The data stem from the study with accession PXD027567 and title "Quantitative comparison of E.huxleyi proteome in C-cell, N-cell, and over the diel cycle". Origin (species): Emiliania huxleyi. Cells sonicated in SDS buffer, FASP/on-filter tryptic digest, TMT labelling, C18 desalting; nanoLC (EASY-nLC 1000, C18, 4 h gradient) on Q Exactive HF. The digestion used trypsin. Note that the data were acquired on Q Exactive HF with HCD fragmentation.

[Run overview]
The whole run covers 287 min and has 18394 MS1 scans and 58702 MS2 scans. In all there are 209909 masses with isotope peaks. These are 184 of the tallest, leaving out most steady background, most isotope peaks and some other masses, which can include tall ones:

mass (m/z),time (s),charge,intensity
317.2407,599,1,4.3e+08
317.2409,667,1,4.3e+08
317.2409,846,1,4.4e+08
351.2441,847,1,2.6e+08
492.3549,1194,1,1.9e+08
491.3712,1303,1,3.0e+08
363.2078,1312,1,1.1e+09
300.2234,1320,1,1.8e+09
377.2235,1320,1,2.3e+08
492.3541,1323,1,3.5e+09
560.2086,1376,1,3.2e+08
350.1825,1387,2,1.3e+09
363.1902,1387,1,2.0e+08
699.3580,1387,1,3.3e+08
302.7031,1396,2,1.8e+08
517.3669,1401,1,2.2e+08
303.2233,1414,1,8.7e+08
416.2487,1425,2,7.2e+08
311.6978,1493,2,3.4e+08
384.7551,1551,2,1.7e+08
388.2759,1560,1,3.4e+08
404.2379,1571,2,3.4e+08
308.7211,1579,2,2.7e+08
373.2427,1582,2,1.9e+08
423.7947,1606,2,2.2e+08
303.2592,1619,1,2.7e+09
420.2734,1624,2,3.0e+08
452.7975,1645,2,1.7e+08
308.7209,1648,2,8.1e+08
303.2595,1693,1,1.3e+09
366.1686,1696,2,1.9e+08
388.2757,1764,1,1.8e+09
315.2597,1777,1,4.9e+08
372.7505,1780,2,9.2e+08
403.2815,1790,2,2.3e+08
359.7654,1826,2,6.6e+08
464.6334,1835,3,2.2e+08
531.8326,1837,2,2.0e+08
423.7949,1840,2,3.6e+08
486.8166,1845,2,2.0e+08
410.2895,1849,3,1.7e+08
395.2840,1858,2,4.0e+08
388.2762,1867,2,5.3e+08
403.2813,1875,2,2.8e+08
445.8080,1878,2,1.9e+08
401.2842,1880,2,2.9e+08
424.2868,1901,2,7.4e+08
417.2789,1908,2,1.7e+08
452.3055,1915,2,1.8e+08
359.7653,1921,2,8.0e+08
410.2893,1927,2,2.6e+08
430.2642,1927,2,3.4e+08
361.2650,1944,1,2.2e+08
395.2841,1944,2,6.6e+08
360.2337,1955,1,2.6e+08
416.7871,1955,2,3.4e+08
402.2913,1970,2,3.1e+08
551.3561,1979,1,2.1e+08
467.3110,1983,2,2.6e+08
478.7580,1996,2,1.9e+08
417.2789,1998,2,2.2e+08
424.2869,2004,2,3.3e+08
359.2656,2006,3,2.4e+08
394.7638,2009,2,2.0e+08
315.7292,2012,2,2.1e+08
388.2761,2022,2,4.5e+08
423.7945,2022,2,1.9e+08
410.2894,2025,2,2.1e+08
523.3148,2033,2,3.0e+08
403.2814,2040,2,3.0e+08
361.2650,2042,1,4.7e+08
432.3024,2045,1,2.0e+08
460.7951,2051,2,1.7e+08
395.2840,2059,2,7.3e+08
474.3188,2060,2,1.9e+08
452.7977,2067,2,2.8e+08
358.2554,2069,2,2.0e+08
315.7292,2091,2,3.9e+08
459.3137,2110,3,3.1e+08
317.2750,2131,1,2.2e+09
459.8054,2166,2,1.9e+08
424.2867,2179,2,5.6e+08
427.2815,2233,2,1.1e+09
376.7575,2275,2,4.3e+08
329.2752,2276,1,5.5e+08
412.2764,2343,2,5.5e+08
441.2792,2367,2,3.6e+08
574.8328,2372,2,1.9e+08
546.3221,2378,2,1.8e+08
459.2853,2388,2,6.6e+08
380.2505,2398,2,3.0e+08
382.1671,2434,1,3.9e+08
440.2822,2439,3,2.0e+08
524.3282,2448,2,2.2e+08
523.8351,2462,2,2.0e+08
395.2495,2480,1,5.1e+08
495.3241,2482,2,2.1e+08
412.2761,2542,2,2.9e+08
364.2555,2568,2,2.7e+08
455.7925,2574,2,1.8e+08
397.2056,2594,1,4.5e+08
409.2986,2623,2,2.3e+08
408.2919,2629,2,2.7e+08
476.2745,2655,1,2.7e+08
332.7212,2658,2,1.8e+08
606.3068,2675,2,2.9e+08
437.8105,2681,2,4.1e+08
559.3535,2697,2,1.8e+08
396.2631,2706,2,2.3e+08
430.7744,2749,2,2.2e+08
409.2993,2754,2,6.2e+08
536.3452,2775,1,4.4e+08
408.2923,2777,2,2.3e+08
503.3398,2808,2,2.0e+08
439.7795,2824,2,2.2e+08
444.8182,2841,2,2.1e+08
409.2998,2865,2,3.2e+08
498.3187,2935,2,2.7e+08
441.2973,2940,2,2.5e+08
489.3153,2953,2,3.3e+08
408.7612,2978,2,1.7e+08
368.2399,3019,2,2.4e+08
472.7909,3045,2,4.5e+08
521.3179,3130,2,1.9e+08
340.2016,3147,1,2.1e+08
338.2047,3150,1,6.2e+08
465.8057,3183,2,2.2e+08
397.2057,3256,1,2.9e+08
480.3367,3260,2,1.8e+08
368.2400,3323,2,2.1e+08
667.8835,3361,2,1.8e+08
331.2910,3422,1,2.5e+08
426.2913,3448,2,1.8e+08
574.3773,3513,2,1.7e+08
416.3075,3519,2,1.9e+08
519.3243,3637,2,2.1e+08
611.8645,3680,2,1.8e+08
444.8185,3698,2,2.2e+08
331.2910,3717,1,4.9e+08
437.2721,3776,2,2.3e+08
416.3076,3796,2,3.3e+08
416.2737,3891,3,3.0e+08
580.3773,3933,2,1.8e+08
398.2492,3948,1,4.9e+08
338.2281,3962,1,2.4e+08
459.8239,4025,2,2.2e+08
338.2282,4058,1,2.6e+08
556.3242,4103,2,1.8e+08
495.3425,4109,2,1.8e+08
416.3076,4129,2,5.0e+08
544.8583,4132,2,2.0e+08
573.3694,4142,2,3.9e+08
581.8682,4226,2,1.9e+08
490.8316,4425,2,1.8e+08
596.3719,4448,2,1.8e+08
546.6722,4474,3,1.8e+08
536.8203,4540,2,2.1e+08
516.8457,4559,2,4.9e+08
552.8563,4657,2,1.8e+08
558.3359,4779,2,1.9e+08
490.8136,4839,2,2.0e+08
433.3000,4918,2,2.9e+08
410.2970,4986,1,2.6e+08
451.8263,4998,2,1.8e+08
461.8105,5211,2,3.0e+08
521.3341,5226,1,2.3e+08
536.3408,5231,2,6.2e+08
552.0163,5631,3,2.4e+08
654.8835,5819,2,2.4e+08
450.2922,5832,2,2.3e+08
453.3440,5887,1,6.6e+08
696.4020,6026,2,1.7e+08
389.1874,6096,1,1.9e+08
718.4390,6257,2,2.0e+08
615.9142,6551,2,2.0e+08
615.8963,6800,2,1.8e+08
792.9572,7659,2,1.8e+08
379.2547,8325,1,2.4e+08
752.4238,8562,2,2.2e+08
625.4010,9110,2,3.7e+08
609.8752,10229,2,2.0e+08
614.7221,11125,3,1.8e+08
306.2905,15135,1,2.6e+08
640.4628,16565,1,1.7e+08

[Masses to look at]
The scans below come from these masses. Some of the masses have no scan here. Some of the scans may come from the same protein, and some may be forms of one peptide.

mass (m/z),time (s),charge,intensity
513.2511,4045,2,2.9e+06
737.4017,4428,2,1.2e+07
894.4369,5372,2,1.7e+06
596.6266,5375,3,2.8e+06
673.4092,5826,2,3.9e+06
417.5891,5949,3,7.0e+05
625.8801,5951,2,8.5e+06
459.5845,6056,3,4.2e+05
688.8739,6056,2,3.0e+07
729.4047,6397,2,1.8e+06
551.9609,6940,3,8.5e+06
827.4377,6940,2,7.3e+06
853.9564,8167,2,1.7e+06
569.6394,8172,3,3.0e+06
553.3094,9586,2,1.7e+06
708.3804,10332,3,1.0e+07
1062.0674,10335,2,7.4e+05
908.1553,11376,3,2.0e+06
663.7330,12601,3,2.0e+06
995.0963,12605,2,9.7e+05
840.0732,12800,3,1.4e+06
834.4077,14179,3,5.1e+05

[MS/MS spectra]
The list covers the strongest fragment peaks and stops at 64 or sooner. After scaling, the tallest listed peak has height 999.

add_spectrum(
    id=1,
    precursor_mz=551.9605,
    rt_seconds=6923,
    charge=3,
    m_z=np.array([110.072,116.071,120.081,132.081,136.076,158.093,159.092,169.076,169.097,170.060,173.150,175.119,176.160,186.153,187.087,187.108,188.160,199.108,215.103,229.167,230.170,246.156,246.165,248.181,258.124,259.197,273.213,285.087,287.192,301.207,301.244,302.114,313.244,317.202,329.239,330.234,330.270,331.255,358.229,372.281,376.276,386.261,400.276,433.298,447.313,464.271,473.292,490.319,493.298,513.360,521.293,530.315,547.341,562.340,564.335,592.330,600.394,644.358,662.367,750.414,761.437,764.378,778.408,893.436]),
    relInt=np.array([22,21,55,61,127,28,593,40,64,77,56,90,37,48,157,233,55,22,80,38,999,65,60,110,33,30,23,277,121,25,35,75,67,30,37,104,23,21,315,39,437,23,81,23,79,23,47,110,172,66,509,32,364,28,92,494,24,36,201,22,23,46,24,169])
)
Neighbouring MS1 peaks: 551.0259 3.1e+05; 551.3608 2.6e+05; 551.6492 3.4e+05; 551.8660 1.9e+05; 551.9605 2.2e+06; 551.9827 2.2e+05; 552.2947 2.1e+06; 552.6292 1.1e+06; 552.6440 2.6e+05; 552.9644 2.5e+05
Best hit: [TMT6plex]-GAYAWDVDGNK[TMT6plex]
Match probability: 99%
Protein: glutamate-1-semialdehyde 2,1-aminomutase (EHUX00137_LOCUS42433, A0A7S3X2I9)
Ions assigned:
m/z 136.08: imm(Y)
m/z 159.09: imm(W)
m/z 187.11: int. DV-CO
m/z 215.10: int. DV
m/z 230.17: cleaved tag
m/z 258.12: int. AW
m/z 259.20: a1
m/z 287.19: b1
m/z 302.11: int. WD
m/z 330.23: a2
m/z 358.23: b2
m/z 376.28: y1
m/z 473.29: y2-NH3
m/z 490.32: y2
m/z 493.30: a3
m/z 521.29: b3
m/z 530.32: y3-NH3
m/z 547.34: y3
m/z 564.34: a4
m/z 592.33: b4
m/z 644.36: y4-H2O
m/z 662.37: y4
m/z 750.41: a5
m/z 761.44: y5
m/z 778.41: b5
m/z 893.44: b6

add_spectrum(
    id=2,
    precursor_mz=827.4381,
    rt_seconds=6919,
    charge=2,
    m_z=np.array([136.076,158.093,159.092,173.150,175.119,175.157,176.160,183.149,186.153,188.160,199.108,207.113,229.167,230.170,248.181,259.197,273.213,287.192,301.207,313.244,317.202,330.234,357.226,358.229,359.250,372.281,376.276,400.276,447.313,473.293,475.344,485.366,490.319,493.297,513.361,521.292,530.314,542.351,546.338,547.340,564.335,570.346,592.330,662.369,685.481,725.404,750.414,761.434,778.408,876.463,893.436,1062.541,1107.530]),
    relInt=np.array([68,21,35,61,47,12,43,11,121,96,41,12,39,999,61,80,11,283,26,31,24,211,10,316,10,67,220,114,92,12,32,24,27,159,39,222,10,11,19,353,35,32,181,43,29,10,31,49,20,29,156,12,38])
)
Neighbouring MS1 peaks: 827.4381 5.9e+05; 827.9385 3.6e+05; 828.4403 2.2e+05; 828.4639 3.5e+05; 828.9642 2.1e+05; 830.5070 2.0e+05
The same neutral mass as scan 1, at another charge and at about the same time. The peaks in common include scan 1's b4, b5, b6, y1, y2, y3, y4 and y5.
Best hit: [TMT6plex]-GAYAWDVDGNK[TMT6plex]
Match probability: 99%
Protein: glutamate-1-semialdehyde 2,1-aminomutase (EHUX00137_LOCUS42433, A0A7S3X2I9)
Ions assigned:
m/z 136.08: imm(Y)
m/z 159.09: imm(W)
m/z 230.17: cleaved tag
m/z 259.20: a1
m/z 287.19: b1
m/z 330.23: a2
m/z 358.23: b2
m/z 359.25: y1-NH3
m/z 376.28: y1
m/z 473.29: y2-NH3
m/z 490.32: y2
m/z 493.30: a3
m/z 521.29: b3
m/z 530.31: y3-NH3
m/z 547.34: y3
m/z 564.34: a4
m/z 592.33: b4
m/z 662.37: y4
m/z 750.41: a5
m/z 761.43: y5
m/z 778.41: b5
m/z 876.46: y6
m/z 893.44: b6
m/z 1062.54: y7
m/z 1107.53: b8

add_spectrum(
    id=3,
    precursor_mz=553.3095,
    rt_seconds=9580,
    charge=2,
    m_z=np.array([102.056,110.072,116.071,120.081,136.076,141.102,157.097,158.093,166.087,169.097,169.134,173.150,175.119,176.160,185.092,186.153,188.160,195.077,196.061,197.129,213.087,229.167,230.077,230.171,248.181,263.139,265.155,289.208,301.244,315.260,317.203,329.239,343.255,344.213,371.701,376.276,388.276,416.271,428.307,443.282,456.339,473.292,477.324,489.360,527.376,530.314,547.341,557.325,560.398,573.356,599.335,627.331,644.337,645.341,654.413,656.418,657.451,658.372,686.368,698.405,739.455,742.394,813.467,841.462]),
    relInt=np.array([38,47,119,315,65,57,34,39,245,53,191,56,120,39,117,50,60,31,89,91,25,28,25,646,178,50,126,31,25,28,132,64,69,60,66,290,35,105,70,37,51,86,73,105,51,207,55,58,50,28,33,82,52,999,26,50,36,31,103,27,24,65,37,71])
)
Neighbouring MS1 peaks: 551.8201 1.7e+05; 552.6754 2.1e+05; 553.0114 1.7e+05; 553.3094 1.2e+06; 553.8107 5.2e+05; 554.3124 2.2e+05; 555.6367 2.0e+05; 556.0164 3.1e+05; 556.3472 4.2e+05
Best hit: [TMT6plex]-SVGGDPVVF
Match probability: 99%
Protein: glutamate-1-semialdehyde 2,1-aminomutase (EHUX00137_LOCUS42433, A0A7S3X2I9)
Ions assigned:
m/z 120.08: imm(F)
m/z 166.09: y1
m/z 230.08: int. GGD
m/z 230.17: cleaved tag
m/z 265.16: y2
m/z 289.21: a1
m/z 317.20: b1
m/z 388.28: a2
m/z 416.27: b2
m/z 473.29: b3
m/z 530.31: b4
m/z 627.33: b5-H2O
m/z 645.34: b5
m/z 742.39: b6
m/z 813.47: a7
m/z 841.46: b7

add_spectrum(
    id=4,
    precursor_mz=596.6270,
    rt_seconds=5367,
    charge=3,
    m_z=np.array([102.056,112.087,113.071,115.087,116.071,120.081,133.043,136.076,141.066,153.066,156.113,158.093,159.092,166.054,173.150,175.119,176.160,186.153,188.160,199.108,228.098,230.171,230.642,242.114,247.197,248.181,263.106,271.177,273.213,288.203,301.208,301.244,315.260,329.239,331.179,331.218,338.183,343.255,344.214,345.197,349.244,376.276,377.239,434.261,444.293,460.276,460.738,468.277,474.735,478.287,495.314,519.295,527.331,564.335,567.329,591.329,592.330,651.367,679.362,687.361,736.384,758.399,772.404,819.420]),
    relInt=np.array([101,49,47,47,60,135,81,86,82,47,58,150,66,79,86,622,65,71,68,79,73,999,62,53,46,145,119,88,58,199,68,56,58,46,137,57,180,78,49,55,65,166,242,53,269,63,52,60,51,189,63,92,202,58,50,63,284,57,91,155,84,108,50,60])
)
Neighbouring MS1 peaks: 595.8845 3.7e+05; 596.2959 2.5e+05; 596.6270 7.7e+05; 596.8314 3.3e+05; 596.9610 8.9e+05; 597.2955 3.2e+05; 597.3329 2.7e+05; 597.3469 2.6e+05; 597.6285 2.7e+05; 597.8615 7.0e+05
Best hit: [TMT6plex]-FTNSGTEAC[Carbamidomethyl]M[Oxidation]GVLR
Match probability: 99%
Protein: glutamate-1-semialdehyde 2,1-aminomutase (EHUX00137_LOCUS42433, A0A7S3X2I9)
Ions assigned:
m/z 102.06: imm(E)
m/z 112.09: imm(R-NH3)
m/z 120.08: imm(F)
m/z 133.04: imm(C(cam))
m/z 158.09: y1-NH3
m/z 175.12: y1
m/z 230.17: cleaved tag
m/z 271.18: y2-NH3
m/z 288.20: y2
m/z 349.24: a1
m/z 377.24: b1
m/z 444.29: y4
m/z 460.28: b2-H2O
m/z 478.29: b2
m/z 527.33: y5-CH4SO
m/z 564.34: a3
m/z 591.33: y5
m/z 592.33: b3
m/z 651.37: a4
m/z 679.36: b4
m/z 687.36: y6-CH4SO
m/z 736.38: b5
m/z 758.40: y7-CH4SO
m/z 819.42: b6-H2O

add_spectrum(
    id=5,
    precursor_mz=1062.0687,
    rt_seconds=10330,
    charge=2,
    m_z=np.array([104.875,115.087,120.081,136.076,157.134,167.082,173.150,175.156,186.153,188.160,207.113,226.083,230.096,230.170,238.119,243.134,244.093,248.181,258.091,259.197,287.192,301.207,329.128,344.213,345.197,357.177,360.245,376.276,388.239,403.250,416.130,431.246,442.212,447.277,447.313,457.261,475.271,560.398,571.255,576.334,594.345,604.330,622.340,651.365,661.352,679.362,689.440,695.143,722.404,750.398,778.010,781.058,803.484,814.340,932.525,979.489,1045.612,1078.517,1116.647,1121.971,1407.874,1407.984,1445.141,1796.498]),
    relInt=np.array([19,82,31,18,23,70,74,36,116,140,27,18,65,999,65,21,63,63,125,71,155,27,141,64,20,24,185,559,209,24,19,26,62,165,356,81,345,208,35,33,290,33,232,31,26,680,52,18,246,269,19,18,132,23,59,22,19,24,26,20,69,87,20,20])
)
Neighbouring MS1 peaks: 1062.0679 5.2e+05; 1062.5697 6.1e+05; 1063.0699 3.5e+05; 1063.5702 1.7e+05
Best hit: [TMT6plex]-GTSFGAPC[Carbamidomethyl]ALENELAK[TMT6plex]
Match probability: 99%
Protein: glutamate-1-semialdehyde 2,1-aminomutase (EHUX00137_LOCUS42433, A0A7S3X2I9)
Ions assigned:
m/z 120.08: imm(F)
m/z 226.08: int. EN-H2O
m/z 230.10: int. PC[Carbamidomethyl]-CO
m/z 230.17: cleaved tag
m/z 243.13: int. LE
m/z 244.09: int. EN
m/z 258.09: int. PC[Carbamidomethyl]
m/z 259.20: a1
m/z 287.19: b1
m/z 329.13: int. APC[Carbamidomethyl]
m/z 357.18: int. LEN
m/z 360.25: a2
m/z 376.28: y1
m/z 388.24: b2
m/z 442.21: int. PC[Carbamidomethyl]AL
m/z 447.28: a3
m/z 447.31: y2
m/z 457.26: b3-H2O
m/z 475.27: b3
m/z 560.40: y3
m/z 571.26: int. PC[Carbamidomethyl]ALE
m/z 594.35: a4
m/z 604.33: b4-H2O
m/z 622.34: b4
m/z 651.37: a5
m/z 661.35: b5-H2O
m/z 679.36: b5
m/z 689.44: y4
m/z 722.40: a6
m/z 750.40: b6
m/z 803.48: y5
m/z 932.53: y6
m/z 1045.61: y7
m/z 1078.52: b9
m/z 1116.65: y8

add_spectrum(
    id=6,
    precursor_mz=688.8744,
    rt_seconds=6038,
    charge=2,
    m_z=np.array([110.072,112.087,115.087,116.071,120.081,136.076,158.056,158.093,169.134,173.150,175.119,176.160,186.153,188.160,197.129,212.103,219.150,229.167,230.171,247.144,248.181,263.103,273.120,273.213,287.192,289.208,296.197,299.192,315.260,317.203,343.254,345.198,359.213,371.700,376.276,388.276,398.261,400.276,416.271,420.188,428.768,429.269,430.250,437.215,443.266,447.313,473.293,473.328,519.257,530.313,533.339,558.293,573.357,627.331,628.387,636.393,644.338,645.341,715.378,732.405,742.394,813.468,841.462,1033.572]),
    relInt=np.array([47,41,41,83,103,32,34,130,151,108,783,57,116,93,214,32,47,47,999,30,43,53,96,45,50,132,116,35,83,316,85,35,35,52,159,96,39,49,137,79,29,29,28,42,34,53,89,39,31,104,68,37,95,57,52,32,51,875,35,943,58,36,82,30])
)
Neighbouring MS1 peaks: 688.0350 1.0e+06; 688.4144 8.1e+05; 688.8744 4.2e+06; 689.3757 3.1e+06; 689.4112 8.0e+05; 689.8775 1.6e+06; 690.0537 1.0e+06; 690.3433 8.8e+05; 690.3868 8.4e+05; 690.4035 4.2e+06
Relative to scan 3, this peptide measures about 271.13 Da heavier. Recurring here: that scan's b1, b2, b3, b4, b5, b6 and b7. Shifted by that mass: that scan's y1 to 437.22 (y3 here).
Best hit: [TMT6plex]-SVGGDPVVFDR
Match probability: 99%
Protein: glutamate-1-semialdehyde 2,1-aminomutase (EHUX00137_LOCUS42433, A0A7S3X2I9)
Ions assigned:
m/z 112.09: imm(R-NH3)
m/z 120.08: imm(F)
m/z 158.09: y1-NH3
m/z 169.13: int. PV-CO
m/z 175.12: y1
m/z 197.13: int. PV
m/z 219.15: int. VF-CO
m/z 230.17: cleaved tag
m/z 247.14: int. VF
m/z 263.10: int. FD
m/z 273.12: y2-NH3
m/z 289.21: a1
m/z 296.20: int. PVV
m/z 317.20: b1
m/z 388.28: a2
m/z 398.26: b2-H2O
m/z 416.27: b2
m/z 420.19: y3-NH3
m/z 437.22: y3
m/z 443.27: int. PVVF
m/z 473.29: b3
m/z 519.26: y4-NH3
m/z 530.31: b4
m/z 558.29: int. PVVFD
m/z 627.33: b5-H2O
m/z 645.34: b5
m/z 715.38: y6-NH3
m/z 732.41: y6
m/z 742.39: b6
m/z 813.47: a7
m/z 841.46: b7

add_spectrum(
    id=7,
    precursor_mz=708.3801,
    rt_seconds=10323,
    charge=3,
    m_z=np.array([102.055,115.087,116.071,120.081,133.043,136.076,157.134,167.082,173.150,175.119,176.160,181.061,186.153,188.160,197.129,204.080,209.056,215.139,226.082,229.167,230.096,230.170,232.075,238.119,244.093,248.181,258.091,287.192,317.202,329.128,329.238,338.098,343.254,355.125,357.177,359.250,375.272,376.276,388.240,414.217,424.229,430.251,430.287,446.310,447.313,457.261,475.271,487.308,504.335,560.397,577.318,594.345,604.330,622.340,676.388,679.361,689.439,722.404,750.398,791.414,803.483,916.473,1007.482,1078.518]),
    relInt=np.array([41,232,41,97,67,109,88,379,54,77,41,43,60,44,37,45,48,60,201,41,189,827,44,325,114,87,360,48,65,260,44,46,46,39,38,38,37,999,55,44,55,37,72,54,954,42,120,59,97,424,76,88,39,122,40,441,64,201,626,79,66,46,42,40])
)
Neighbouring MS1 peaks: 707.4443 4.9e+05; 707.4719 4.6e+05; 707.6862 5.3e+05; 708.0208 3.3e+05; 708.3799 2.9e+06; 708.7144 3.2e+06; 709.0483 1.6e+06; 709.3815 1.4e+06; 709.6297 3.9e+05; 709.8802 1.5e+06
Same neutral mass as scan 5, at another charge and at about the same time. Recurring here: scan 5's b5, b6, b9, y1, y2, y3, y4 and y5.
Best hit: [TMT6plex]-GTSFGAPC[Carbamidomethyl]ALENELAK[TMT6plex]
Match probability: 99%
Protein: glutamate-1-semialdehyde 2,1-aminomutase (EHUX00137_LOCUS42433, A0A7S3X2I9)
Ions assigned:
m/z 102.06: imm(E)
m/z 120.08: imm(F)
m/z 133.04: imm(C(cam))
m/z 204.08: int. C[Carbamidomethyl]A-CO
m/z 226.08: int. EN-H2O
m/z 230.10: int. PC[Carbamidomethyl]-CO
m/z 230.17: cleaved tag
m/z 232.08: int. C[Carbamidomethyl]A
m/z 244.09: int. EN
m/z 258.09: int. PC[Carbamidomethyl]
m/z 287.19: b1
m/z 329.13: int. APC[Carbamidomethyl]
m/z 357.18: int. LEN
m/z 359.25: y1-NH3
m/z 376.28: y1
m/z 388.24: b2
m/z 430.29: y2-NH3
m/z 447.31: y2
m/z 457.26: b3-H2O
m/z 475.27: b3
m/z 560.40: y3
m/z 594.35: a4
m/z 604.33: b4-H2O
m/z 622.34: b4
m/z 679.36: b5
m/z 689.44: y4
m/z 722.40: a6
m/z 750.40: b6
m/z 803.48: y5
m/z 1007.48: b8
m/z 1078.52: b9

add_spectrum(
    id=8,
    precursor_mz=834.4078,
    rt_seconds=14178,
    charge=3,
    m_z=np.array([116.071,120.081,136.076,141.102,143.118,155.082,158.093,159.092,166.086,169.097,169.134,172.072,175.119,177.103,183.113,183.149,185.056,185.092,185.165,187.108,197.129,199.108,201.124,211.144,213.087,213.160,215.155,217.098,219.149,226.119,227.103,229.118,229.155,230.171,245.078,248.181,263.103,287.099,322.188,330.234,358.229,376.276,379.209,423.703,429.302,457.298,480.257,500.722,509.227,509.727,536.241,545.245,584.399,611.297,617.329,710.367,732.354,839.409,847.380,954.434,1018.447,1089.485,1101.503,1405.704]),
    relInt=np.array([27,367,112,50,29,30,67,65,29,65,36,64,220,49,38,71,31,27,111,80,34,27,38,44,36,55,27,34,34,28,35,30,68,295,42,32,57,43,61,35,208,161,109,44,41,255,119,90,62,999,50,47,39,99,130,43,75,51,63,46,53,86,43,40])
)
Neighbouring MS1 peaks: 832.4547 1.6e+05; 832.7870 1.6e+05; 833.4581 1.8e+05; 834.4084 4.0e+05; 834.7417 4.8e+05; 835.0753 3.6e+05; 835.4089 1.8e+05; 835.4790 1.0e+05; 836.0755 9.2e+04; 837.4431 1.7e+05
Best hit: [TMT6plex]-QVC[Carbamidomethyl]DDNGAVLVFDEVMTGFR
Match probability: 99%
Protein: glutamate-1-semialdehyde 2,1-aminomutase (EHUX00137_LOCUS42433, A0A7S3X2I9)
Ions assigned:
m/z 120.08: imm(F)
m/z 158.09: y1-NH3
m/z 175.12: y1
m/z 230.17: cleaved tag
m/z 287.10: int. DNG
m/z 322.19: y2
m/z 330.23: a1
m/z 358.23: b1
m/z 379.21: y3
m/z 429.30: a2
m/z 457.30: b2
m/z 480.26: y4
m/z 611.30: y5
m/z 617.33: b3
m/z 710.37: y6
m/z 732.35: b4
m/z 839.41: y7
m/z 847.38: b5
m/z 954.43: y8
m/z 1018.45: b7
m/z 1089.49: b8
m/z 1101.50: y9

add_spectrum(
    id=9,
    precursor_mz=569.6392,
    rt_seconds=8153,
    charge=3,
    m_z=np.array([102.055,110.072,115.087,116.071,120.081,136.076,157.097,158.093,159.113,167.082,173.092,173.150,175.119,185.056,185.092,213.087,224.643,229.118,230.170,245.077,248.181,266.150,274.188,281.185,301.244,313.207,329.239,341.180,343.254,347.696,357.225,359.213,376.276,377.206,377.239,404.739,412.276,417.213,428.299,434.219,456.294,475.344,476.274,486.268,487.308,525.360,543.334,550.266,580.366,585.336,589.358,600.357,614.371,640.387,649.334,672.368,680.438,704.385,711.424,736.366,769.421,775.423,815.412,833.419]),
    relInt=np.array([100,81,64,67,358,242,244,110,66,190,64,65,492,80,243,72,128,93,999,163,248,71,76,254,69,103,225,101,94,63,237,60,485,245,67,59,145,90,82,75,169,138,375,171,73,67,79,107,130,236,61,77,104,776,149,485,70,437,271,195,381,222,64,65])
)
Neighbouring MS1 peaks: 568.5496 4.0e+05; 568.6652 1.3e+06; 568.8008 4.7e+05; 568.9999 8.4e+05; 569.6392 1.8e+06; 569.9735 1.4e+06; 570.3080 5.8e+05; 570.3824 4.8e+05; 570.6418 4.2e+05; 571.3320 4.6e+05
Best hit: [TMT6plex]-M[Oxidation]VIDAVPSVEM[Oxidation]VR
Match probability: 99%
Protein: glutamate-1-semialdehyde 2,1-aminomutase (EHUX00137_LOCUS42433, A0A7S3X2I9)
Ions assigned:
m/z 102.06: imm(E)
m/z 158.09: y1-NH3
m/z 175.12: y1
m/z 230.17: cleaved tag
m/z 274.19: y2
m/z 357.23: y3-CH4SO
m/z 377.21: b1
m/z 412.28: b2-CH4SO
m/z 417.21: y7^2+
m/z 476.27: b2
m/z 486.27: y4-CH4SO
m/z 525.36: b3-CH4SO
m/z 550.27: y4
m/z 585.34: y5-CH4SO
m/z 589.36: b3
m/z 640.39: b4-CH4SO
m/z 649.33: y5
m/z 672.37: y6-CH4SO
m/z 704.39: b4
m/z 711.42: b5-CH4SO
m/z 736.37: y6
m/z 769.42: y7-CH4SO
m/z 775.42: b5
m/z 815.41: y7-H2O
m/z 833.42: y7

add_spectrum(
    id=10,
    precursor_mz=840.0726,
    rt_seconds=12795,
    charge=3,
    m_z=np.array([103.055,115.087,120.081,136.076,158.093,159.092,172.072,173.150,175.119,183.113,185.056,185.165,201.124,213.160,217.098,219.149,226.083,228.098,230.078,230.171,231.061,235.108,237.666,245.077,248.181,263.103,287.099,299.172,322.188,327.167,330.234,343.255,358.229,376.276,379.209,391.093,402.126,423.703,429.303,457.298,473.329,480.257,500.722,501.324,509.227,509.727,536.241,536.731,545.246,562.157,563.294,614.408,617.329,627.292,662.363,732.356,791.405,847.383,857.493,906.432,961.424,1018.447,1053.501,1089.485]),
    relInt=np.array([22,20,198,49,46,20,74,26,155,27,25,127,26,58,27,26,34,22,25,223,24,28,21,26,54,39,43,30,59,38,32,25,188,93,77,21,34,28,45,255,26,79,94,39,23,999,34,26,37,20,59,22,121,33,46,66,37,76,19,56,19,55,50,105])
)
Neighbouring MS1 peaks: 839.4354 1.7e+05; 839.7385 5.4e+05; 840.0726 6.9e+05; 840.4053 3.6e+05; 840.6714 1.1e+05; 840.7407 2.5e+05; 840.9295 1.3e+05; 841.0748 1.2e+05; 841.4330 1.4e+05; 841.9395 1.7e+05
Best hit: [TMT6plex]-QVC[Carbamidomethyl]DDNGAVLVFDEVM[Oxidation]TGFR via the M+1 peak
Match probability: 99%
Protein: glutamate-1-semialdehyde 2,1-aminomutase (EHUX00137_LOCUS42433, A0A7S3X2I9)
Ions assigned:
m/z 120.08: imm(F)
m/z 158.09: y1-NH3
m/z 175.12: y1
m/z 230.17: cleaved tag
m/z 287.10: int. DNG
m/z 322.19: y2
m/z 330.23: a1
m/z 358.23: b1
m/z 379.21: y3
m/z 391.09: int. C[Carbamidomethyl]DD
m/z 402.13: int. DDNG
m/z 429.30: a2
m/z 457.30: b2
m/z 480.26: y4
m/z 563.29: y5-CH4SO
m/z 617.33: b3
m/z 627.29: y5
m/z 662.36: y6-CH4SO
m/z 732.36: b4
m/z 791.41: y7-CH4SO
m/z 847.38: b5
m/z 906.43: y8-CH4SO
m/z 961.42: b6
m/z 1018.45: b7
m/z 1053.50: y9-CH4SO
m/z 1089.49: b8

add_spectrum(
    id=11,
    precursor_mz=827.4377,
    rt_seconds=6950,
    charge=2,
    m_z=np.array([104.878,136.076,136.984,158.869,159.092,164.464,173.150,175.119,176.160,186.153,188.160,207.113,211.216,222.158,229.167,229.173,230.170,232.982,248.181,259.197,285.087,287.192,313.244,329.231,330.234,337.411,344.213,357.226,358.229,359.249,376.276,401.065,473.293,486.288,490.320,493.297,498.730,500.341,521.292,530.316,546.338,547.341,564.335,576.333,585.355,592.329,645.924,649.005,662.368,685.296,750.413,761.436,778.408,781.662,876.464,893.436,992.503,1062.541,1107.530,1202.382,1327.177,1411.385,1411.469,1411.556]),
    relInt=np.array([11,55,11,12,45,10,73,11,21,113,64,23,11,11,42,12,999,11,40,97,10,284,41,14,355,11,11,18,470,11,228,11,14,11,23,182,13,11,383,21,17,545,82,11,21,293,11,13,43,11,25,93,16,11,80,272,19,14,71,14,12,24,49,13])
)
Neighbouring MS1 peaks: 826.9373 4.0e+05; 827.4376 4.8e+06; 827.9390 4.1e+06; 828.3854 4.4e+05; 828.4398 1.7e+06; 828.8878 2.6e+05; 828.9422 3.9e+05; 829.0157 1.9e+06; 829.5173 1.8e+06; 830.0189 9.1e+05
The same precursor as scan 2. Recurring here: scan 2's b8, y1, y2, y3, y4, y5, y6 and y7.
Best hit: [TMT6plex]-GAYAWDVDGNK[TMT6plex]
Match probability: 99%
Protein: glutamate-1-semialdehyde 2,1-aminomutase (EHUX00137_LOCUS42433, A0A7S3X2I9)
Ions assigned:
m/z 136.08: imm(Y)
m/z 159.09: imm(W)
m/z 230.17: cleaved tag
m/z 259.20: a1
m/z 287.19: b1
m/z 330.23: a2
m/z 358.23: b2
m/z 359.25: y1-NH3
m/z 376.28: y1
m/z 473.29: y2-NH3
m/z 490.32: y2
m/z 493.30: a3
m/z 521.29: b3
m/z 530.32: y3-NH3
m/z 547.34: y3
m/z 564.34: a4
m/z 592.33: b4
m/z 662.37: y4
m/z 750.41: a5
m/z 761.44: y5
m/z 778.41: b5
m/z 876.46: y6
m/z 893.44: b6
m/z 992.50: b7
m/z 1062.54: y7
m/z 1107.53: b8

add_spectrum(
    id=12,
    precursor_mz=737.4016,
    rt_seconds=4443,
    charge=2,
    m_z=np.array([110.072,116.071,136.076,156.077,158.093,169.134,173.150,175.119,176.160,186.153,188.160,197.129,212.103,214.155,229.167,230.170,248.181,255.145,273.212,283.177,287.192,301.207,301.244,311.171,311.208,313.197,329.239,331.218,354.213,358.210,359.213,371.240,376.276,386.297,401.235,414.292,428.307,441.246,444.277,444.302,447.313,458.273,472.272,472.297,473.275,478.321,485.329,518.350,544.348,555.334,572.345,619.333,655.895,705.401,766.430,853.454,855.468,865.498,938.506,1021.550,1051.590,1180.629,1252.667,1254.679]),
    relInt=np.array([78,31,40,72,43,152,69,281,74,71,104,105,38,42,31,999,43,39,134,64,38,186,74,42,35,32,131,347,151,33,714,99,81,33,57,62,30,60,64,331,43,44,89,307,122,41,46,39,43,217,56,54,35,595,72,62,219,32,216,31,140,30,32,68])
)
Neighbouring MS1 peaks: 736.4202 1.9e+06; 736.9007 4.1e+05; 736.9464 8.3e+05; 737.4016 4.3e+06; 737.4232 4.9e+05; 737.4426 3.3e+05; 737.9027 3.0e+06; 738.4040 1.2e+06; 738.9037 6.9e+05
Best hit: [TMT6plex]-EIM[Oxidation]PGGVSSPVR
Match probability: 99%
Protein: glutamate-1-semialdehyde 2,1-aminomutase (EHUX00137_LOCUS42433, A0A7S3X2I9)
Ions assigned:
m/z 158.09: y1-NH3
m/z 175.12: y1
m/z 212.10: int. PGG
m/z 230.17: cleaved tag
m/z 311.17: int. PGGV
m/z 331.22: a1
m/z 354.21: y3-NH3
m/z 359.21: b1
m/z 371.24: y3
m/z 441.25: y4-NH3
m/z 444.30: a2
m/z 458.27: y4
m/z 472.30: b2
m/z 555.33: b3-CH4SO
m/z 619.33: b3
m/z 705.40: prec-CH4SO^2+
m/z 766.43: b6-CH4SO
m/z 855.47: y9
m/z 865.50: b7-CH4SO
m/z 938.51: y10-CH4SO
m/z 1051.59: y11-CH4SO

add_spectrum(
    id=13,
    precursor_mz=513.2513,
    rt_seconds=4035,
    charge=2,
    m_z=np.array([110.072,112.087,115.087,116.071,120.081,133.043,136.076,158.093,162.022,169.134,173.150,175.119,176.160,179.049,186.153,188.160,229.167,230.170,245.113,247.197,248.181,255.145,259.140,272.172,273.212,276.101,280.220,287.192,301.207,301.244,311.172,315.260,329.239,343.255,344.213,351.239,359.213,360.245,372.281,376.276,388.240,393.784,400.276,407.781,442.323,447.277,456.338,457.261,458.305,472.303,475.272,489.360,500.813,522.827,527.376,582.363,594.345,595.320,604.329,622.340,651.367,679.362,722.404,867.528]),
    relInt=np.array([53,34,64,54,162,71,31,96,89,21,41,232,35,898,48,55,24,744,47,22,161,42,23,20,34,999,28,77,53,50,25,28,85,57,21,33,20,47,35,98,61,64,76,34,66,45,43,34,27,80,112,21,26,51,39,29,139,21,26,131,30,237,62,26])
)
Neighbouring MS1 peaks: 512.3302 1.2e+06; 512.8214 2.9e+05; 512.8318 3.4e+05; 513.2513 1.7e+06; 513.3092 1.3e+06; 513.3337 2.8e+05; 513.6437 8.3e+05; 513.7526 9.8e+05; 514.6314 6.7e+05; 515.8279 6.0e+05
Compared with scan 7, the neutral mass is about 1097.63 Da lighter. The peaks in common include scan 7's b1, b2, b3, b4 and b5.
Best hit: [TMT6plex]-GTSFGAPC[Carbamidomethyl]
Match probability: 99%
Protein: glutamate-1-semialdehyde 2,1-aminomutase (EHUX00137_LOCUS42433, A0A7S3X2I9)
Ions assigned:
m/z 120.08: imm(F)
m/z 133.04: imm(C(cam))
m/z 179.05: y1
m/z 230.17: cleaved tag
m/z 276.10: y2
m/z 287.19: b1
m/z 360.25: a2
m/z 388.24: b2
m/z 447.28: a3
m/z 457.26: b3-H2O
m/z 475.27: b3
m/z 594.35: a4
m/z 604.33: b4-H2O
m/z 622.34: b4
m/z 651.37: a5
m/z 679.36: b5

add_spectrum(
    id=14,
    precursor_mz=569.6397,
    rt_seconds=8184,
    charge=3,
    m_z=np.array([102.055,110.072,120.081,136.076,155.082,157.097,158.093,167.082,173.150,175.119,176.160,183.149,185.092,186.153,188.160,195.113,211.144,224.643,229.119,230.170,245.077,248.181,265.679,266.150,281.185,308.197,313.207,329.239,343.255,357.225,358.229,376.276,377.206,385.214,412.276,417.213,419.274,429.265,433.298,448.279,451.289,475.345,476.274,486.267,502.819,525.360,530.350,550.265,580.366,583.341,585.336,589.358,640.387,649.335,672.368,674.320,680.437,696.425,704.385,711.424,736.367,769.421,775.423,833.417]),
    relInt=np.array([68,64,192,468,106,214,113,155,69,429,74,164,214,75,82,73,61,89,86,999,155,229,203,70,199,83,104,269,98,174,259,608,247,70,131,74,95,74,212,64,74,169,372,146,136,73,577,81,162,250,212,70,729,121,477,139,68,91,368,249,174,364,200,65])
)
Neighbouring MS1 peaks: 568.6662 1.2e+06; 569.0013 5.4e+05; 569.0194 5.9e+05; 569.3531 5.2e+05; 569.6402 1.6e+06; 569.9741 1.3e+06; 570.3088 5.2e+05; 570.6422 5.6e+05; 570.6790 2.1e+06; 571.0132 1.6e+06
The same precursor as scan 9. Recurring here: that scan's b4, b5, y1, y4, y5, y6, y7 and y7^2+.
Best hit: [TMT6plex]-M[Oxidation]VIDAVPSVEM[Oxidation]VR
Match probability: 99%
Protein: glutamate-1-semialdehyde 2,1-aminomutase (EHUX00137_LOCUS42433, A0A7S3X2I9)
Ions assigned:
m/z 102.06: imm(E)
m/z 158.09: y1-NH3
m/z 175.12: y1
m/z 230.17: cleaved tag
m/z 357.23: y3-CH4SO
m/z 377.21: b1
m/z 385.21: y7-CH4SO^2+
m/z 412.28: b2-CH4SO
m/z 417.21: y7^2+
m/z 448.28: a2
m/z 476.27: b2
m/z 486.27: y4-CH4SO
m/z 525.36: b3-CH4SO
m/z 550.27: y4
m/z 585.34: y5-CH4SO
m/z 589.36: b3
m/z 640.39: b4-CH4SO
m/z 649.34: y5
m/z 672.37: y6-CH4SO
m/z 704.39: b4
m/z 711.42: b5-CH4SO
m/z 736.37: y6
m/z 769.42: y7-CH4SO
m/z 775.42: b5
m/z 833.42: y7

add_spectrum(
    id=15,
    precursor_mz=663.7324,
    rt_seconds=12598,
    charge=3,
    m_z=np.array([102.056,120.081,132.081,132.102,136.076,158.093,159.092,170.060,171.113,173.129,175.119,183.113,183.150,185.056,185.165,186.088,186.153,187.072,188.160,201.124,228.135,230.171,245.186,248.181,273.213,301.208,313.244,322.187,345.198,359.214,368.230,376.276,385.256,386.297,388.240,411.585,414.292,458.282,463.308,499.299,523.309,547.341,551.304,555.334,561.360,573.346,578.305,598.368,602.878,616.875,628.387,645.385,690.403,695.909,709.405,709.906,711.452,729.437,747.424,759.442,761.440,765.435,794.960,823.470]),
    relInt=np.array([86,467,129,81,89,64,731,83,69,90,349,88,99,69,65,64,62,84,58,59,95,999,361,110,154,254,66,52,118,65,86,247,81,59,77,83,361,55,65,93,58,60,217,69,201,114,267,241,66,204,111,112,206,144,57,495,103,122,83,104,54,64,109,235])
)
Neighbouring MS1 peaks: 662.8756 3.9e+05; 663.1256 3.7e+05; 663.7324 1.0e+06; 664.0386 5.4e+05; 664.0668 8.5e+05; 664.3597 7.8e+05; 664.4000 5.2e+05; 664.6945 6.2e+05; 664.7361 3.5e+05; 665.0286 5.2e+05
Best hit: [TMT6plex]-ALFEANK[TMT6plex]GEVAGVIL
Match probability: 99%
Protein: glutamate-1-semialdehyde 2,1-aminomutase (EHUX00137_LOCUS42433, A0A7S3X2I9)
Ions assigned:
m/z 102.06: imm(E)
m/z 120.08: imm(F)
m/z 132.10: y1
m/z 228.14: int. VAG
m/z 230.17: cleaved tag
m/z 245.19: y2
m/z 273.21: a1
m/z 301.21: b1
m/z 386.30: a2
m/z 414.29: b2
m/z 561.36: b3
m/z 616.88: b7^2+
m/z 645.39: b8^2+
m/z 690.40: b4
m/z 709.91: b9^2+
m/z 759.44: b10^2+
m/z 761.44: b5
m/z 794.96: b11^2+
m/z 823.47: b12^2+

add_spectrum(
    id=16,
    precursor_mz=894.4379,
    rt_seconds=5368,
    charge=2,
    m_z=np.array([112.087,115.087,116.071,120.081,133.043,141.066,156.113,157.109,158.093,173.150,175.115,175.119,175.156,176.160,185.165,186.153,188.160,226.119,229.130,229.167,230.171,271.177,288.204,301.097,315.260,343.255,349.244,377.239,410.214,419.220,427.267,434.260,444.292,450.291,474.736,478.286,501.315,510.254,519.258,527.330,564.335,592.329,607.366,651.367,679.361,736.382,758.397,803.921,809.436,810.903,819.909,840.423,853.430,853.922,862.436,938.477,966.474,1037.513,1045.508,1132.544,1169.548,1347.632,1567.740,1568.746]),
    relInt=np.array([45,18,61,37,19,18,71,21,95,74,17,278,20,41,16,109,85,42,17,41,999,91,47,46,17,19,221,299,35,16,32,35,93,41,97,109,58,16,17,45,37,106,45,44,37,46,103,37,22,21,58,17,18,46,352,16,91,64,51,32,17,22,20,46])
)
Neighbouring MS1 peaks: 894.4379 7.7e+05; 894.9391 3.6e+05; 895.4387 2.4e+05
Same neutral mass as scan 4, at another charge and at about the same time. Shared peaks include that scan's b1, b2, b3, b4, b5, y1, y2 and y4.
Best hit: [TMT6plex]-FTNSGTEAC[Carbamidomethyl]M[Oxidation]GVLR
Match probability: 99%
Protein: glutamate-1-semialdehyde 2,1-aminomutase (EHUX00137_LOCUS42433, A0A7S3X2I9)
Ions assigned:
m/z 112.09: imm(R-NH3)
m/z 120.08: imm(F)
m/z 133.04: imm(C(cam))
m/z 157.11: y1-H2O
m/z 158.09: y1-NH3
m/z 175.12: y1
m/z 230.17: cleaved tag
m/z 271.18: y2-NH3
m/z 288.20: y2
m/z 349.24: a1
m/z 377.24: b1
m/z 427.27: y4-NH3
m/z 444.29: y4
m/z 450.29: a2
m/z 478.29: b2
m/z 527.33: y5-CH4SO
m/z 564.34: a3
m/z 592.33: b3
m/z 651.37: a4
m/z 679.36: b4
m/z 736.38: b5
m/z 758.40: y7-CH4SO
m/z 862.44: prec-CH4SO^2+
m/z 938.48: a7
m/z 966.47: b7
m/z 1037.51: b8
m/z 1045.51: y10-CH4SO
m/z 1132.54: y11-CH4SO
m/z 1347.63: y13-CH4SO

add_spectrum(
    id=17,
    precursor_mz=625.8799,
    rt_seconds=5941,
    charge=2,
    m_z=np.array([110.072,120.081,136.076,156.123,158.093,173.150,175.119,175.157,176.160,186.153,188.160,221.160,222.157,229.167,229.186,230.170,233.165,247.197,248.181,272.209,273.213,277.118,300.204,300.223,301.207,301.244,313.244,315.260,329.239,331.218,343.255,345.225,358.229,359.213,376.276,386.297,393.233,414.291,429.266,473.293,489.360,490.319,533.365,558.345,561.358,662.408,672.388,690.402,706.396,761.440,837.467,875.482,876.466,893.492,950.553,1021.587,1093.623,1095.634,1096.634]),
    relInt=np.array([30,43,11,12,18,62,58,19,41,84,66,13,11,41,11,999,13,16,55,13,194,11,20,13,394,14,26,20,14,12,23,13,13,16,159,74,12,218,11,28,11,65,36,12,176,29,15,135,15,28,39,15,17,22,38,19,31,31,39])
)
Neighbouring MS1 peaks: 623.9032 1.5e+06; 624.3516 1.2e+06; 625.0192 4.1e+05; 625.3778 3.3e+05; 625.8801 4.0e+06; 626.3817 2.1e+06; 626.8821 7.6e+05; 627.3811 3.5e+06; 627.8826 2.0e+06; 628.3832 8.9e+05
Relative to scan 15, the neutral mass is about 738.43 Da lighter. Shared peaks include that scan's b1, b2, b3, b4 and b5.
Best hit: [TMT6plex]-ALFEANK[TMT6plex]
Match probability: 95%
Protein: glutamate-1-semialdehyde 2,1-aminomutase (EHUX00137_LOCUS42433, A0A7S3X2I9)
Ions assigned:
m/z 120.08: imm(F)
m/z 230.17: cleaved tag
m/z 273.21: a1
m/z 277.12: int. FE
m/z 301.21: b1
m/z 376.28: y1
m/z 386.30: a2
m/z 414.29: b2
m/z 473.29: y2-NH3
m/z 490.32: y2
m/z 533.37: a3
m/z 561.36: b3
m/z 662.41: a4
m/z 672.39: b4-H2O
m/z 690.40: b4
m/z 761.44: b5
m/z 837.47: y5
m/z 875.48: b6
m/z 950.55: y6

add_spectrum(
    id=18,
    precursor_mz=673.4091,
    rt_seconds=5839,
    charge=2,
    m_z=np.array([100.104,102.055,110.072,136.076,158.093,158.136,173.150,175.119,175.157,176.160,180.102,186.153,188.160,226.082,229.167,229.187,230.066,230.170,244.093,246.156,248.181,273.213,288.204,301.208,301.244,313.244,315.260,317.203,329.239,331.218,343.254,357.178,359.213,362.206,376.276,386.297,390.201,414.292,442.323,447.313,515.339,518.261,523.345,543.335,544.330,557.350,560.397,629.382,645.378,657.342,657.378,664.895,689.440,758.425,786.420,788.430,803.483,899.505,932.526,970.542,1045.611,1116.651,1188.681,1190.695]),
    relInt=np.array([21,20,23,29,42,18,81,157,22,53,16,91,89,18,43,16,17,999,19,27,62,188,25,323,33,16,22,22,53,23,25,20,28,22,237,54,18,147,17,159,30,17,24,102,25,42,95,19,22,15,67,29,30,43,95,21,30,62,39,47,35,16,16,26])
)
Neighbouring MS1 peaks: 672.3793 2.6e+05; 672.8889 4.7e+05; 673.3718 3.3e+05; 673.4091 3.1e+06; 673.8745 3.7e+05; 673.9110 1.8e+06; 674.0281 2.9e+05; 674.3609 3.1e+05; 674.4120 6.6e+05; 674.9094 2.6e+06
Compared with scan 7, this peptide measures about 777.31 Da lighter. The peaks in common include scan 7's y1, y2, y3, y4 and y5. Shifted by that mass: scan 7's b9 to 301.21 (b1 here).
Best hit: [TMT6plex]-ALENELAK[TMT6plex]
Match probability: 99%
Protein: glutamate-1-semialdehyde 2,1-aminomutase (EHUX00137_LOCUS42433, A0A7S3X2I9)
Ions assigned:
m/z 102.06: imm(E)
m/z 226.08: int. EN-H2O
m/z 230.17: cleaved tag
m/z 244.09: int. EN
m/z 273.21: a1
m/z 301.21: b1
m/z 357.18: int. LEN
m/z 376.28: y1
m/z 386.30: a2
m/z 414.29: b2
m/z 447.31: y2
m/z 515.34: a3
m/z 543.34: b3
m/z 560.40: y3
m/z 629.38: a4
m/z 657.38: b4
m/z 664.90: prec-NH3^2+
m/z 689.44: y4
m/z 758.43: a5
m/z 786.42: b5
m/z 803.48: y5
m/z 899.51: b6
m/z 932.53: y6
m/z 970.54: b7
m/z 1045.61: y7

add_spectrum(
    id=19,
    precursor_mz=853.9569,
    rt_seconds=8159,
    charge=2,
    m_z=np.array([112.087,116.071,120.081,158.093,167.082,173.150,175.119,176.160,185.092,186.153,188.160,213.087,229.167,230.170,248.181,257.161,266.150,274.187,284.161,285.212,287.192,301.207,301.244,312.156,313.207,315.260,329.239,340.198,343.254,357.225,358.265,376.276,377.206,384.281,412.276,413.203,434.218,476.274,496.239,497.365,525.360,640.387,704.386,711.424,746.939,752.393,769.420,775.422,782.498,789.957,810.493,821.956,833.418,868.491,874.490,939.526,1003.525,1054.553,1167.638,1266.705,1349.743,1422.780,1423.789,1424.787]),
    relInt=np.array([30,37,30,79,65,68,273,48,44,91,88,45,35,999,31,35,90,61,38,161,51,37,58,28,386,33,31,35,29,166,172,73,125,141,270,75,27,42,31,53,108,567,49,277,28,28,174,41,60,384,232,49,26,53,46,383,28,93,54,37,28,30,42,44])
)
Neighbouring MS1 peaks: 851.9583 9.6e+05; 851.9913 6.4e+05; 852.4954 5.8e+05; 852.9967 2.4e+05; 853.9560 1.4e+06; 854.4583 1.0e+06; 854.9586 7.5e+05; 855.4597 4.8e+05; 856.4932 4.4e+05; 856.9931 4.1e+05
The same neutral mass as scan 14, in a different charge state and at about the same time. Shared peaks include scan 14's b1, b2, b4, b5, y1 and y7.
Best hit: [TMT6plex]-M[Oxidation]VIDAVPSVEM[Oxidation]VR
Match probability: 90%
Protein: glutamate-1-semialdehyde 2,1-aminomutase (EHUX00137_LOCUS42433, A0A7S3X2I9)
Ions assigned:
m/z 112.09: imm(R-NH3)
m/z 158.09: y1-NH3
m/z 175.12: y1
m/z 230.17: cleaved tag
m/z 257.16: y2-NH3
m/z 274.19: y2
m/z 357.23: y3-CH4SO
m/z 377.21: b1
m/z 412.28: b2-CH4SO
m/z 476.27: b2
m/z 525.36: b3-CH4SO
m/z 640.39: b4-CH4SO
m/z 704.39: b4
m/z 711.42: b5-CH4SO
m/z 769.42: y7-CH4SO
m/z 775.42: b5
m/z 810.49: b6-CH4SO
m/z 821.96: prec-CH4SO^2+
m/z 833.42: y7
m/z 868.49: y8-CH4SO
m/z 874.49: b6
m/z 939.53: y9-CH4SO
m/z 1003.53: y9
m/z 1054.55: y10-CH4SO
m/z 1167.64: y11-CH4SO
m/z 1266.71: y12-CH4SO

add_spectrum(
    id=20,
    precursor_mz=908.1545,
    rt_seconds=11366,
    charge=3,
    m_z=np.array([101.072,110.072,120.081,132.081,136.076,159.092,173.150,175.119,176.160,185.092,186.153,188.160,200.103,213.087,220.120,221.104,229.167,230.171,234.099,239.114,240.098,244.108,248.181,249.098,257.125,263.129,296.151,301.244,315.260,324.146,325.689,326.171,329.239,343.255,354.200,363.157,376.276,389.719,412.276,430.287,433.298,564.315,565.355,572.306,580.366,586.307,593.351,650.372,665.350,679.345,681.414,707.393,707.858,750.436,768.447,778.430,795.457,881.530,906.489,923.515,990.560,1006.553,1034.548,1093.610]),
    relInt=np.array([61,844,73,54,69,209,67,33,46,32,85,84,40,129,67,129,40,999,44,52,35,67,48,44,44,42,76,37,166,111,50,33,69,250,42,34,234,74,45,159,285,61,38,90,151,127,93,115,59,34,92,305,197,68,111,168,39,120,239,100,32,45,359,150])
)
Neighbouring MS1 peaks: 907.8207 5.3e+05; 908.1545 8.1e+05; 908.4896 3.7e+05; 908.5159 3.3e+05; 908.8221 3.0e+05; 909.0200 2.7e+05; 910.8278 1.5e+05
Best hit: [TMT6plex]-ISYGGAQQHWGITPDLSTFGK[TMT6plex] via the M+1 peak
Match probability: 99%
Protein: glutamate-1-semialdehyde 2,1-aminomutase (EHUX00137_LOCUS42433, A0A7S3X2I9)
Ions assigned:
m/z 101.07: imm(Q)
m/z 110.07: imm(H)
m/z 120.08: imm(F)
m/z 136.08: imm(Y)
m/z 159.09: imm(W)
m/z 185.09: int. PD-CO
m/z 200.10: int. AQ
m/z 213.09: int. PD
m/z 230.17: cleaved tag
m/z 244.11: int. WG
m/z 257.13: int. QQ
m/z 296.15: int. HW-CO
m/z 315.26: a1
m/z 324.15: int. HW
m/z 326.17: int. PDL
m/z 343.26: b1
m/z 376.28: y1
m/z 412.28: b2-H2O
m/z 430.29: b2
m/z 433.30: y2
m/z 565.36: a3
m/z 580.37: y3
m/z 586.31: b9^2+
m/z 593.35: b3
m/z 650.37: b4
m/z 679.35: b10^2+
m/z 681.41: y4
m/z 707.39: b5
m/z 707.86: b11^2+
m/z 750.44: y5-H2O
m/z 768.45: y5
m/z 778.43: b6
m/z 881.53: y6
m/z 906.49: b7
m/z 1006.55: a8
m/z 1034.55: b8
m/z 1093.61: y8

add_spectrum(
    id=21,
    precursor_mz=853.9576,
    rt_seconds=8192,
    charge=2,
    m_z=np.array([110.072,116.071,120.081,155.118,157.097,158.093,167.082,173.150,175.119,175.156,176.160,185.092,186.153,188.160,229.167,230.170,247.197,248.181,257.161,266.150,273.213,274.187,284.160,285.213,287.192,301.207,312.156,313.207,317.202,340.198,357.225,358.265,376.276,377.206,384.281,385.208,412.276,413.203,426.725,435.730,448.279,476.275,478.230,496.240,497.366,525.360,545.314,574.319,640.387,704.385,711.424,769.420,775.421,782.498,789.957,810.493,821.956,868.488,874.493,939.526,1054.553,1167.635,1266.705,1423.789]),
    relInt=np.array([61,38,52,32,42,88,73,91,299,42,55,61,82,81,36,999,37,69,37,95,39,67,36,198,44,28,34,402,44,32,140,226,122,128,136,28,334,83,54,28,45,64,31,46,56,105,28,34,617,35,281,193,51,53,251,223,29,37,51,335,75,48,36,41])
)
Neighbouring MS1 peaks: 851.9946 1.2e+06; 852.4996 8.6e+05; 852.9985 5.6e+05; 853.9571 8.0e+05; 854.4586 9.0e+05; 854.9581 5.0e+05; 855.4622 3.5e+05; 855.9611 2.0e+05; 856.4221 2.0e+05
The same precursor as scan 19. The peaks in common include that scan's b1, b2, b4, b5, b6, y1 and y2.
Best hit: [TMT6plex]-M[Oxidation]VIDAVPSVEM[Oxidation]VR
Match probability: 90%
Protein: glutamate-1-semialdehyde 2,1-aminomutase (EHUX00137_LOCUS42433, A0A7S3X2I9)
Ions assigned:
m/z 158.09: y1-NH3
m/z 175.12: y1
m/z 230.17: cleaved tag
m/z 257.16: y2-NH3
m/z 274.19: y2
m/z 357.23: y3-CH4SO
m/z 377.21: b1
m/z 412.28: b2-CH4SO
m/z 448.28: a2
m/z 476.28: b2
m/z 525.36: b3-CH4SO
m/z 640.39: b4-CH4SO
m/z 704.39: b4
m/z 711.42: b5-CH4SO
m/z 769.42: y7-CH4SO
m/z 775.42: b5
m/z 810.49: b6-CH4SO
m/z 821.96: prec-CH4SO^2+
m/z 868.49: y8-CH4SO
m/z 874.49: b6
m/z 939.53: y9-CH4SO
m/z 1054.55: y10-CH4SO
m/z 1167.64: y11-CH4SO
m/z 1266.71: y12-CH4SO

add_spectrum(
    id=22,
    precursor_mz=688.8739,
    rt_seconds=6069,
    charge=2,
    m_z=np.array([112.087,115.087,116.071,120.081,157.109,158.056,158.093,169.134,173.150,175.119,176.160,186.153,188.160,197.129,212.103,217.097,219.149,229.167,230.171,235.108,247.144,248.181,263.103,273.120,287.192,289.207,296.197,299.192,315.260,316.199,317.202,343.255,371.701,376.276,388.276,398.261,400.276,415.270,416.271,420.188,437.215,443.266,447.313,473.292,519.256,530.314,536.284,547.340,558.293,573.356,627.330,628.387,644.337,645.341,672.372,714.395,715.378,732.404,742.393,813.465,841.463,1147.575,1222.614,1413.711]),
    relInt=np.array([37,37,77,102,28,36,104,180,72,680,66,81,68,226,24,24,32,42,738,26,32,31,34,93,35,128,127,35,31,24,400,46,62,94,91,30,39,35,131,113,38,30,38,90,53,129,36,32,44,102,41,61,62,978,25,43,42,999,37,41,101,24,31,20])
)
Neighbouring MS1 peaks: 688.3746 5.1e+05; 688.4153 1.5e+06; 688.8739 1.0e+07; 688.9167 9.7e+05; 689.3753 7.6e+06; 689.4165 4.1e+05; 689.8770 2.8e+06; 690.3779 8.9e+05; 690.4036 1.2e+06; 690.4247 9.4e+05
Same precursor as scan 6. Recurring here: that scan's b3, b4, b5, b6, b7, y1, y3 and y6.
Best hit: [TMT6plex]-SVGGDPVVFDR
Match probability: 99%
Protein: glutamate-1-semialdehyde 2,1-aminomutase (EHUX00137_LOCUS42433, A0A7S3X2I9)
Ions assigned:
m/z 112.09: imm(R-NH3)
m/z 120.08: imm(F)
m/z 157.11: y1-H2O
m/z 158.09: y1-NH3
m/z 169.13: int. PV-CO
m/z 175.12: y1
m/z 197.13: int. PV
m/z 219.15: int. VF-CO
m/z 230.17: cleaved tag
m/z 235.11: int. FD-CO
m/z 247.14: int. VF
m/z 263.10: int. FD
m/z 273.12: y2-NH3
m/z 289.21: a1
m/z 296.20: int. PVV
m/z 317.20: b1
m/z 388.28: a2
m/z 398.26: b2-H2O
m/z 416.27: b2
m/z 420.19: y3-NH3
m/z 437.22: y3
m/z 443.27: int. PVVF
m/z 473.29: b3
m/z 519.26: y4-NH3
m/z 530.31: b4
m/z 536.28: y4
m/z 558.29: int. PVVFD
m/z 627.33: b5-H2O
m/z 645.34: b5
m/z 714.40: y6-H2O
m/z 715.38: y6-NH3
m/z 732.40: y6
m/z 742.39: b6
m/z 813.47: a7
m/z 841.46: b7

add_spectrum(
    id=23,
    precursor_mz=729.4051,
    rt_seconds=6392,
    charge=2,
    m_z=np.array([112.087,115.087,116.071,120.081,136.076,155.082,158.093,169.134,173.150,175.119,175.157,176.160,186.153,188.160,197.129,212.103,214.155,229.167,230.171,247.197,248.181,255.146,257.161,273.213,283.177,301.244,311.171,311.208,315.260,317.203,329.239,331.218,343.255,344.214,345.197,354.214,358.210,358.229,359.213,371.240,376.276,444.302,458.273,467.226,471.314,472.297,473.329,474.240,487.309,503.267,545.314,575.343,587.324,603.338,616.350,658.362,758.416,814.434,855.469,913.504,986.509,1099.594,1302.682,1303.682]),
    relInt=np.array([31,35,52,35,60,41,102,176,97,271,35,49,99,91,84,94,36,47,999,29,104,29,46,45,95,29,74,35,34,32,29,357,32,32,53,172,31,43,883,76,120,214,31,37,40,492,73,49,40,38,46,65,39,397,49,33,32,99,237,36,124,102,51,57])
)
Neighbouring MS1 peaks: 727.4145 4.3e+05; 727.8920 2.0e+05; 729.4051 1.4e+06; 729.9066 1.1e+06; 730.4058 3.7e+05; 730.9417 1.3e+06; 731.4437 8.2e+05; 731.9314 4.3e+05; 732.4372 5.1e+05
Compared with scan 12, the neutral mass is about 15.99 Da lighter. Recurring here: that scan's b1, b2, y1, y3, y4 and y9. Shifted by that mass: that scan's b3 to 603.34.
Best hit: [TMT6plex]-EIMPGGVSSPVR
Match probability: 99%
Protein: glutamate-1-semialdehyde 2,1-aminomutase (EHUX00137_LOCUS42433, A0A7S3X2I9)
Ions assigned:
m/z 112.09: imm(R-NH3)
m/z 155.08: int. PG
m/z 158.09: y1-NH3
m/z 169.13: int. PV-CO
m/z 175.12: y1
m/z 197.13: int. PV
m/z 212.10: int. PGG
m/z 230.17: cleaved tag
m/z 257.16: y2-NH3
m/z 311.17: int. PGGV
m/z 331.22: a1
m/z 354.21: y3-NH3
m/z 359.21: b1
m/z 371.24: y3
m/z 444.30: a2
m/z 458.27: y4
m/z 472.30: b2
m/z 575.34: a3
m/z 603.34: b3
m/z 758.42: y8
m/z 814.43: b6
m/z 855.47: y9
m/z 913.50: b7
m/z 986.51: y10
m/z 1099.59: y11

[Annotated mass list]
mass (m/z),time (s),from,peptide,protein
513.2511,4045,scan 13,[TMT6plex]-GTSFGAPC[Carbamidomethyl],"glutamate-1-semialdehyde 2,1-aminomutase (A0A7S3X2I9)"
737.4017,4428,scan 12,[TMT6plex]-EIM[Oxidation]PGGVSSPVR,"glutamate-1-semialdehyde 2,1-aminomutase (A0A7S3X2I9)"
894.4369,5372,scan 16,[TMT6plex]-FTNSGTEAC[Carbamidomethyl]M[Oxidation]GVLR,"glutamate-1-semialdehyde 2,1-aminomutase (A0A7S3X2I9)"
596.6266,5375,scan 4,[TMT6plex]-FTNSGTEAC[Carbamidomethyl]M[Oxidation]GVLR,"glutamate-1-semialdehyde 2,1-aminomutase (A0A7S3X2I9)"
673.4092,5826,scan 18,[TMT6plex]-ALENELAK[TMT6plex],"glutamate-1-semialdehyde 2,1-aminomutase (A0A7S3X2I9)"
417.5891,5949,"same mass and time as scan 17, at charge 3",[TMT6plex]-ALFEANK[TMT6plex],"glutamate-1-semialdehyde 2,1-aminomutase (A0A7S3X2I9)"
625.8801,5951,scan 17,[TMT6plex]-ALFEANK[TMT6plex],"glutamate-1-semialdehyde 2,1-aminomutase (A0A7S3X2I9)"
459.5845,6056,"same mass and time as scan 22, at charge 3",[TMT6plex]-SVGGDPVVFDR,"glutamate-1-semialdehyde 2,1-aminomutase (A0A7S3X2I9)"
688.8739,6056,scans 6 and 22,[TMT6plex]-SVGGDPVVFDR,"glutamate-1-semialdehyde 2,1-aminomutase (A0A7S3X2I9)"
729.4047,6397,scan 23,[TMT6plex]-EIMPGGVSSPVR,"glutamate-1-semialdehyde 2,1-aminomutase (A0A7S3X2I9)"
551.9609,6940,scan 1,[TMT6plex]-GAYAWDVDGNK[TMT6plex],"glutamate-1-semialdehyde 2,1-aminomutase (A0A7S3X2I9)"
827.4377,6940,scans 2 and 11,[TMT6plex]-GAYAWDVDGNK[TMT6plex],"glutamate-1-semialdehyde 2,1-aminomutase (A0A7S3X2I9)"
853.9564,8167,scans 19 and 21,[TMT6plex]-M[Oxidation]VIDAVPSVEM[Oxidation]VR,"glutamate-1-semialdehyde 2,1-aminomutase (A0A7S3X2I9)"
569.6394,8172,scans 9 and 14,[TMT6plex]-M[Oxidation]VIDAVPSVEM[Oxidation]VR,"glutamate-1-semialdehyde 2,1-aminomutase (A0A7S3X2I9)"
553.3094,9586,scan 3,[TMT6plex]-SVGGDPVVF,"glutamate-1-semialdehyde 2,1-aminomutase (A0A7S3X2I9)"
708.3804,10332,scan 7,[TMT6plex]-GTSFGAPC[Carbamidomethyl]ALENELAK[TMT6plex],"glutamate-1-semialdehyde 2,1-aminomutase (A0A7S3X2I9)"
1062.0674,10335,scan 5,[TMT6plex]-GTSFGAPC[Carbamidomethyl]ALENELAK[TMT6plex],"glutamate-1-semialdehyde 2,1-aminomutase (A0A7S3X2I9)"
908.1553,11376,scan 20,[TMT6plex]-ISYGGAQQHWGITPDLSTFGK[TMT6plex] via the M+1 peak,"glutamate-1-semialdehyde 2,1-aminomutase (A0A7S3X2I9)"
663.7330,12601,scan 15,[TMT6plex]-ALFEANK[TMT6plex]GEVAGVIL,"glutamate-1-semialdehyde 2,1-aminomutase (A0A7S3X2I9)"
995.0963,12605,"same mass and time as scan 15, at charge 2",[TMT6plex]-ALFEANK[TMT6plex]GEVAGVIL,"glutamate-1-semialdehyde 2,1-aminomutase (A0A7S3X2I9)"
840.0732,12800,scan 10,[TMT6plex]-QVC[Carbamidomethyl]DDNGAVLVFDEVM[Oxidation]TGFR via the M+1 peak,"glutamate-1-semialdehyde 2,1-aminomutase (A0A7S3X2I9)"
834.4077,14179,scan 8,[TMT6plex]-QVC[Carbamidomethyl]DDNGAVLVFDEVMTGFR,"glutamate-1-semialdehyde 2,1-aminomutase (A0A7S3X2I9)"

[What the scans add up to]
- Scans 1, 2, 3, 4, 5, 6, 7, 8, 9, 10, 11, 12, 13, 14, 15, 16, 17, 18, 19, 20, 21, 22 and 23: 13 peptides of glutamate-1-semialdehyde 2,1-aminomutase (EHUX00137_LOCUS42433, A0A7S3X2I9). These scans cover residues 61-72, 76-86, 89-99, 130-172, 237-251 and 273-313 of its 473 residues.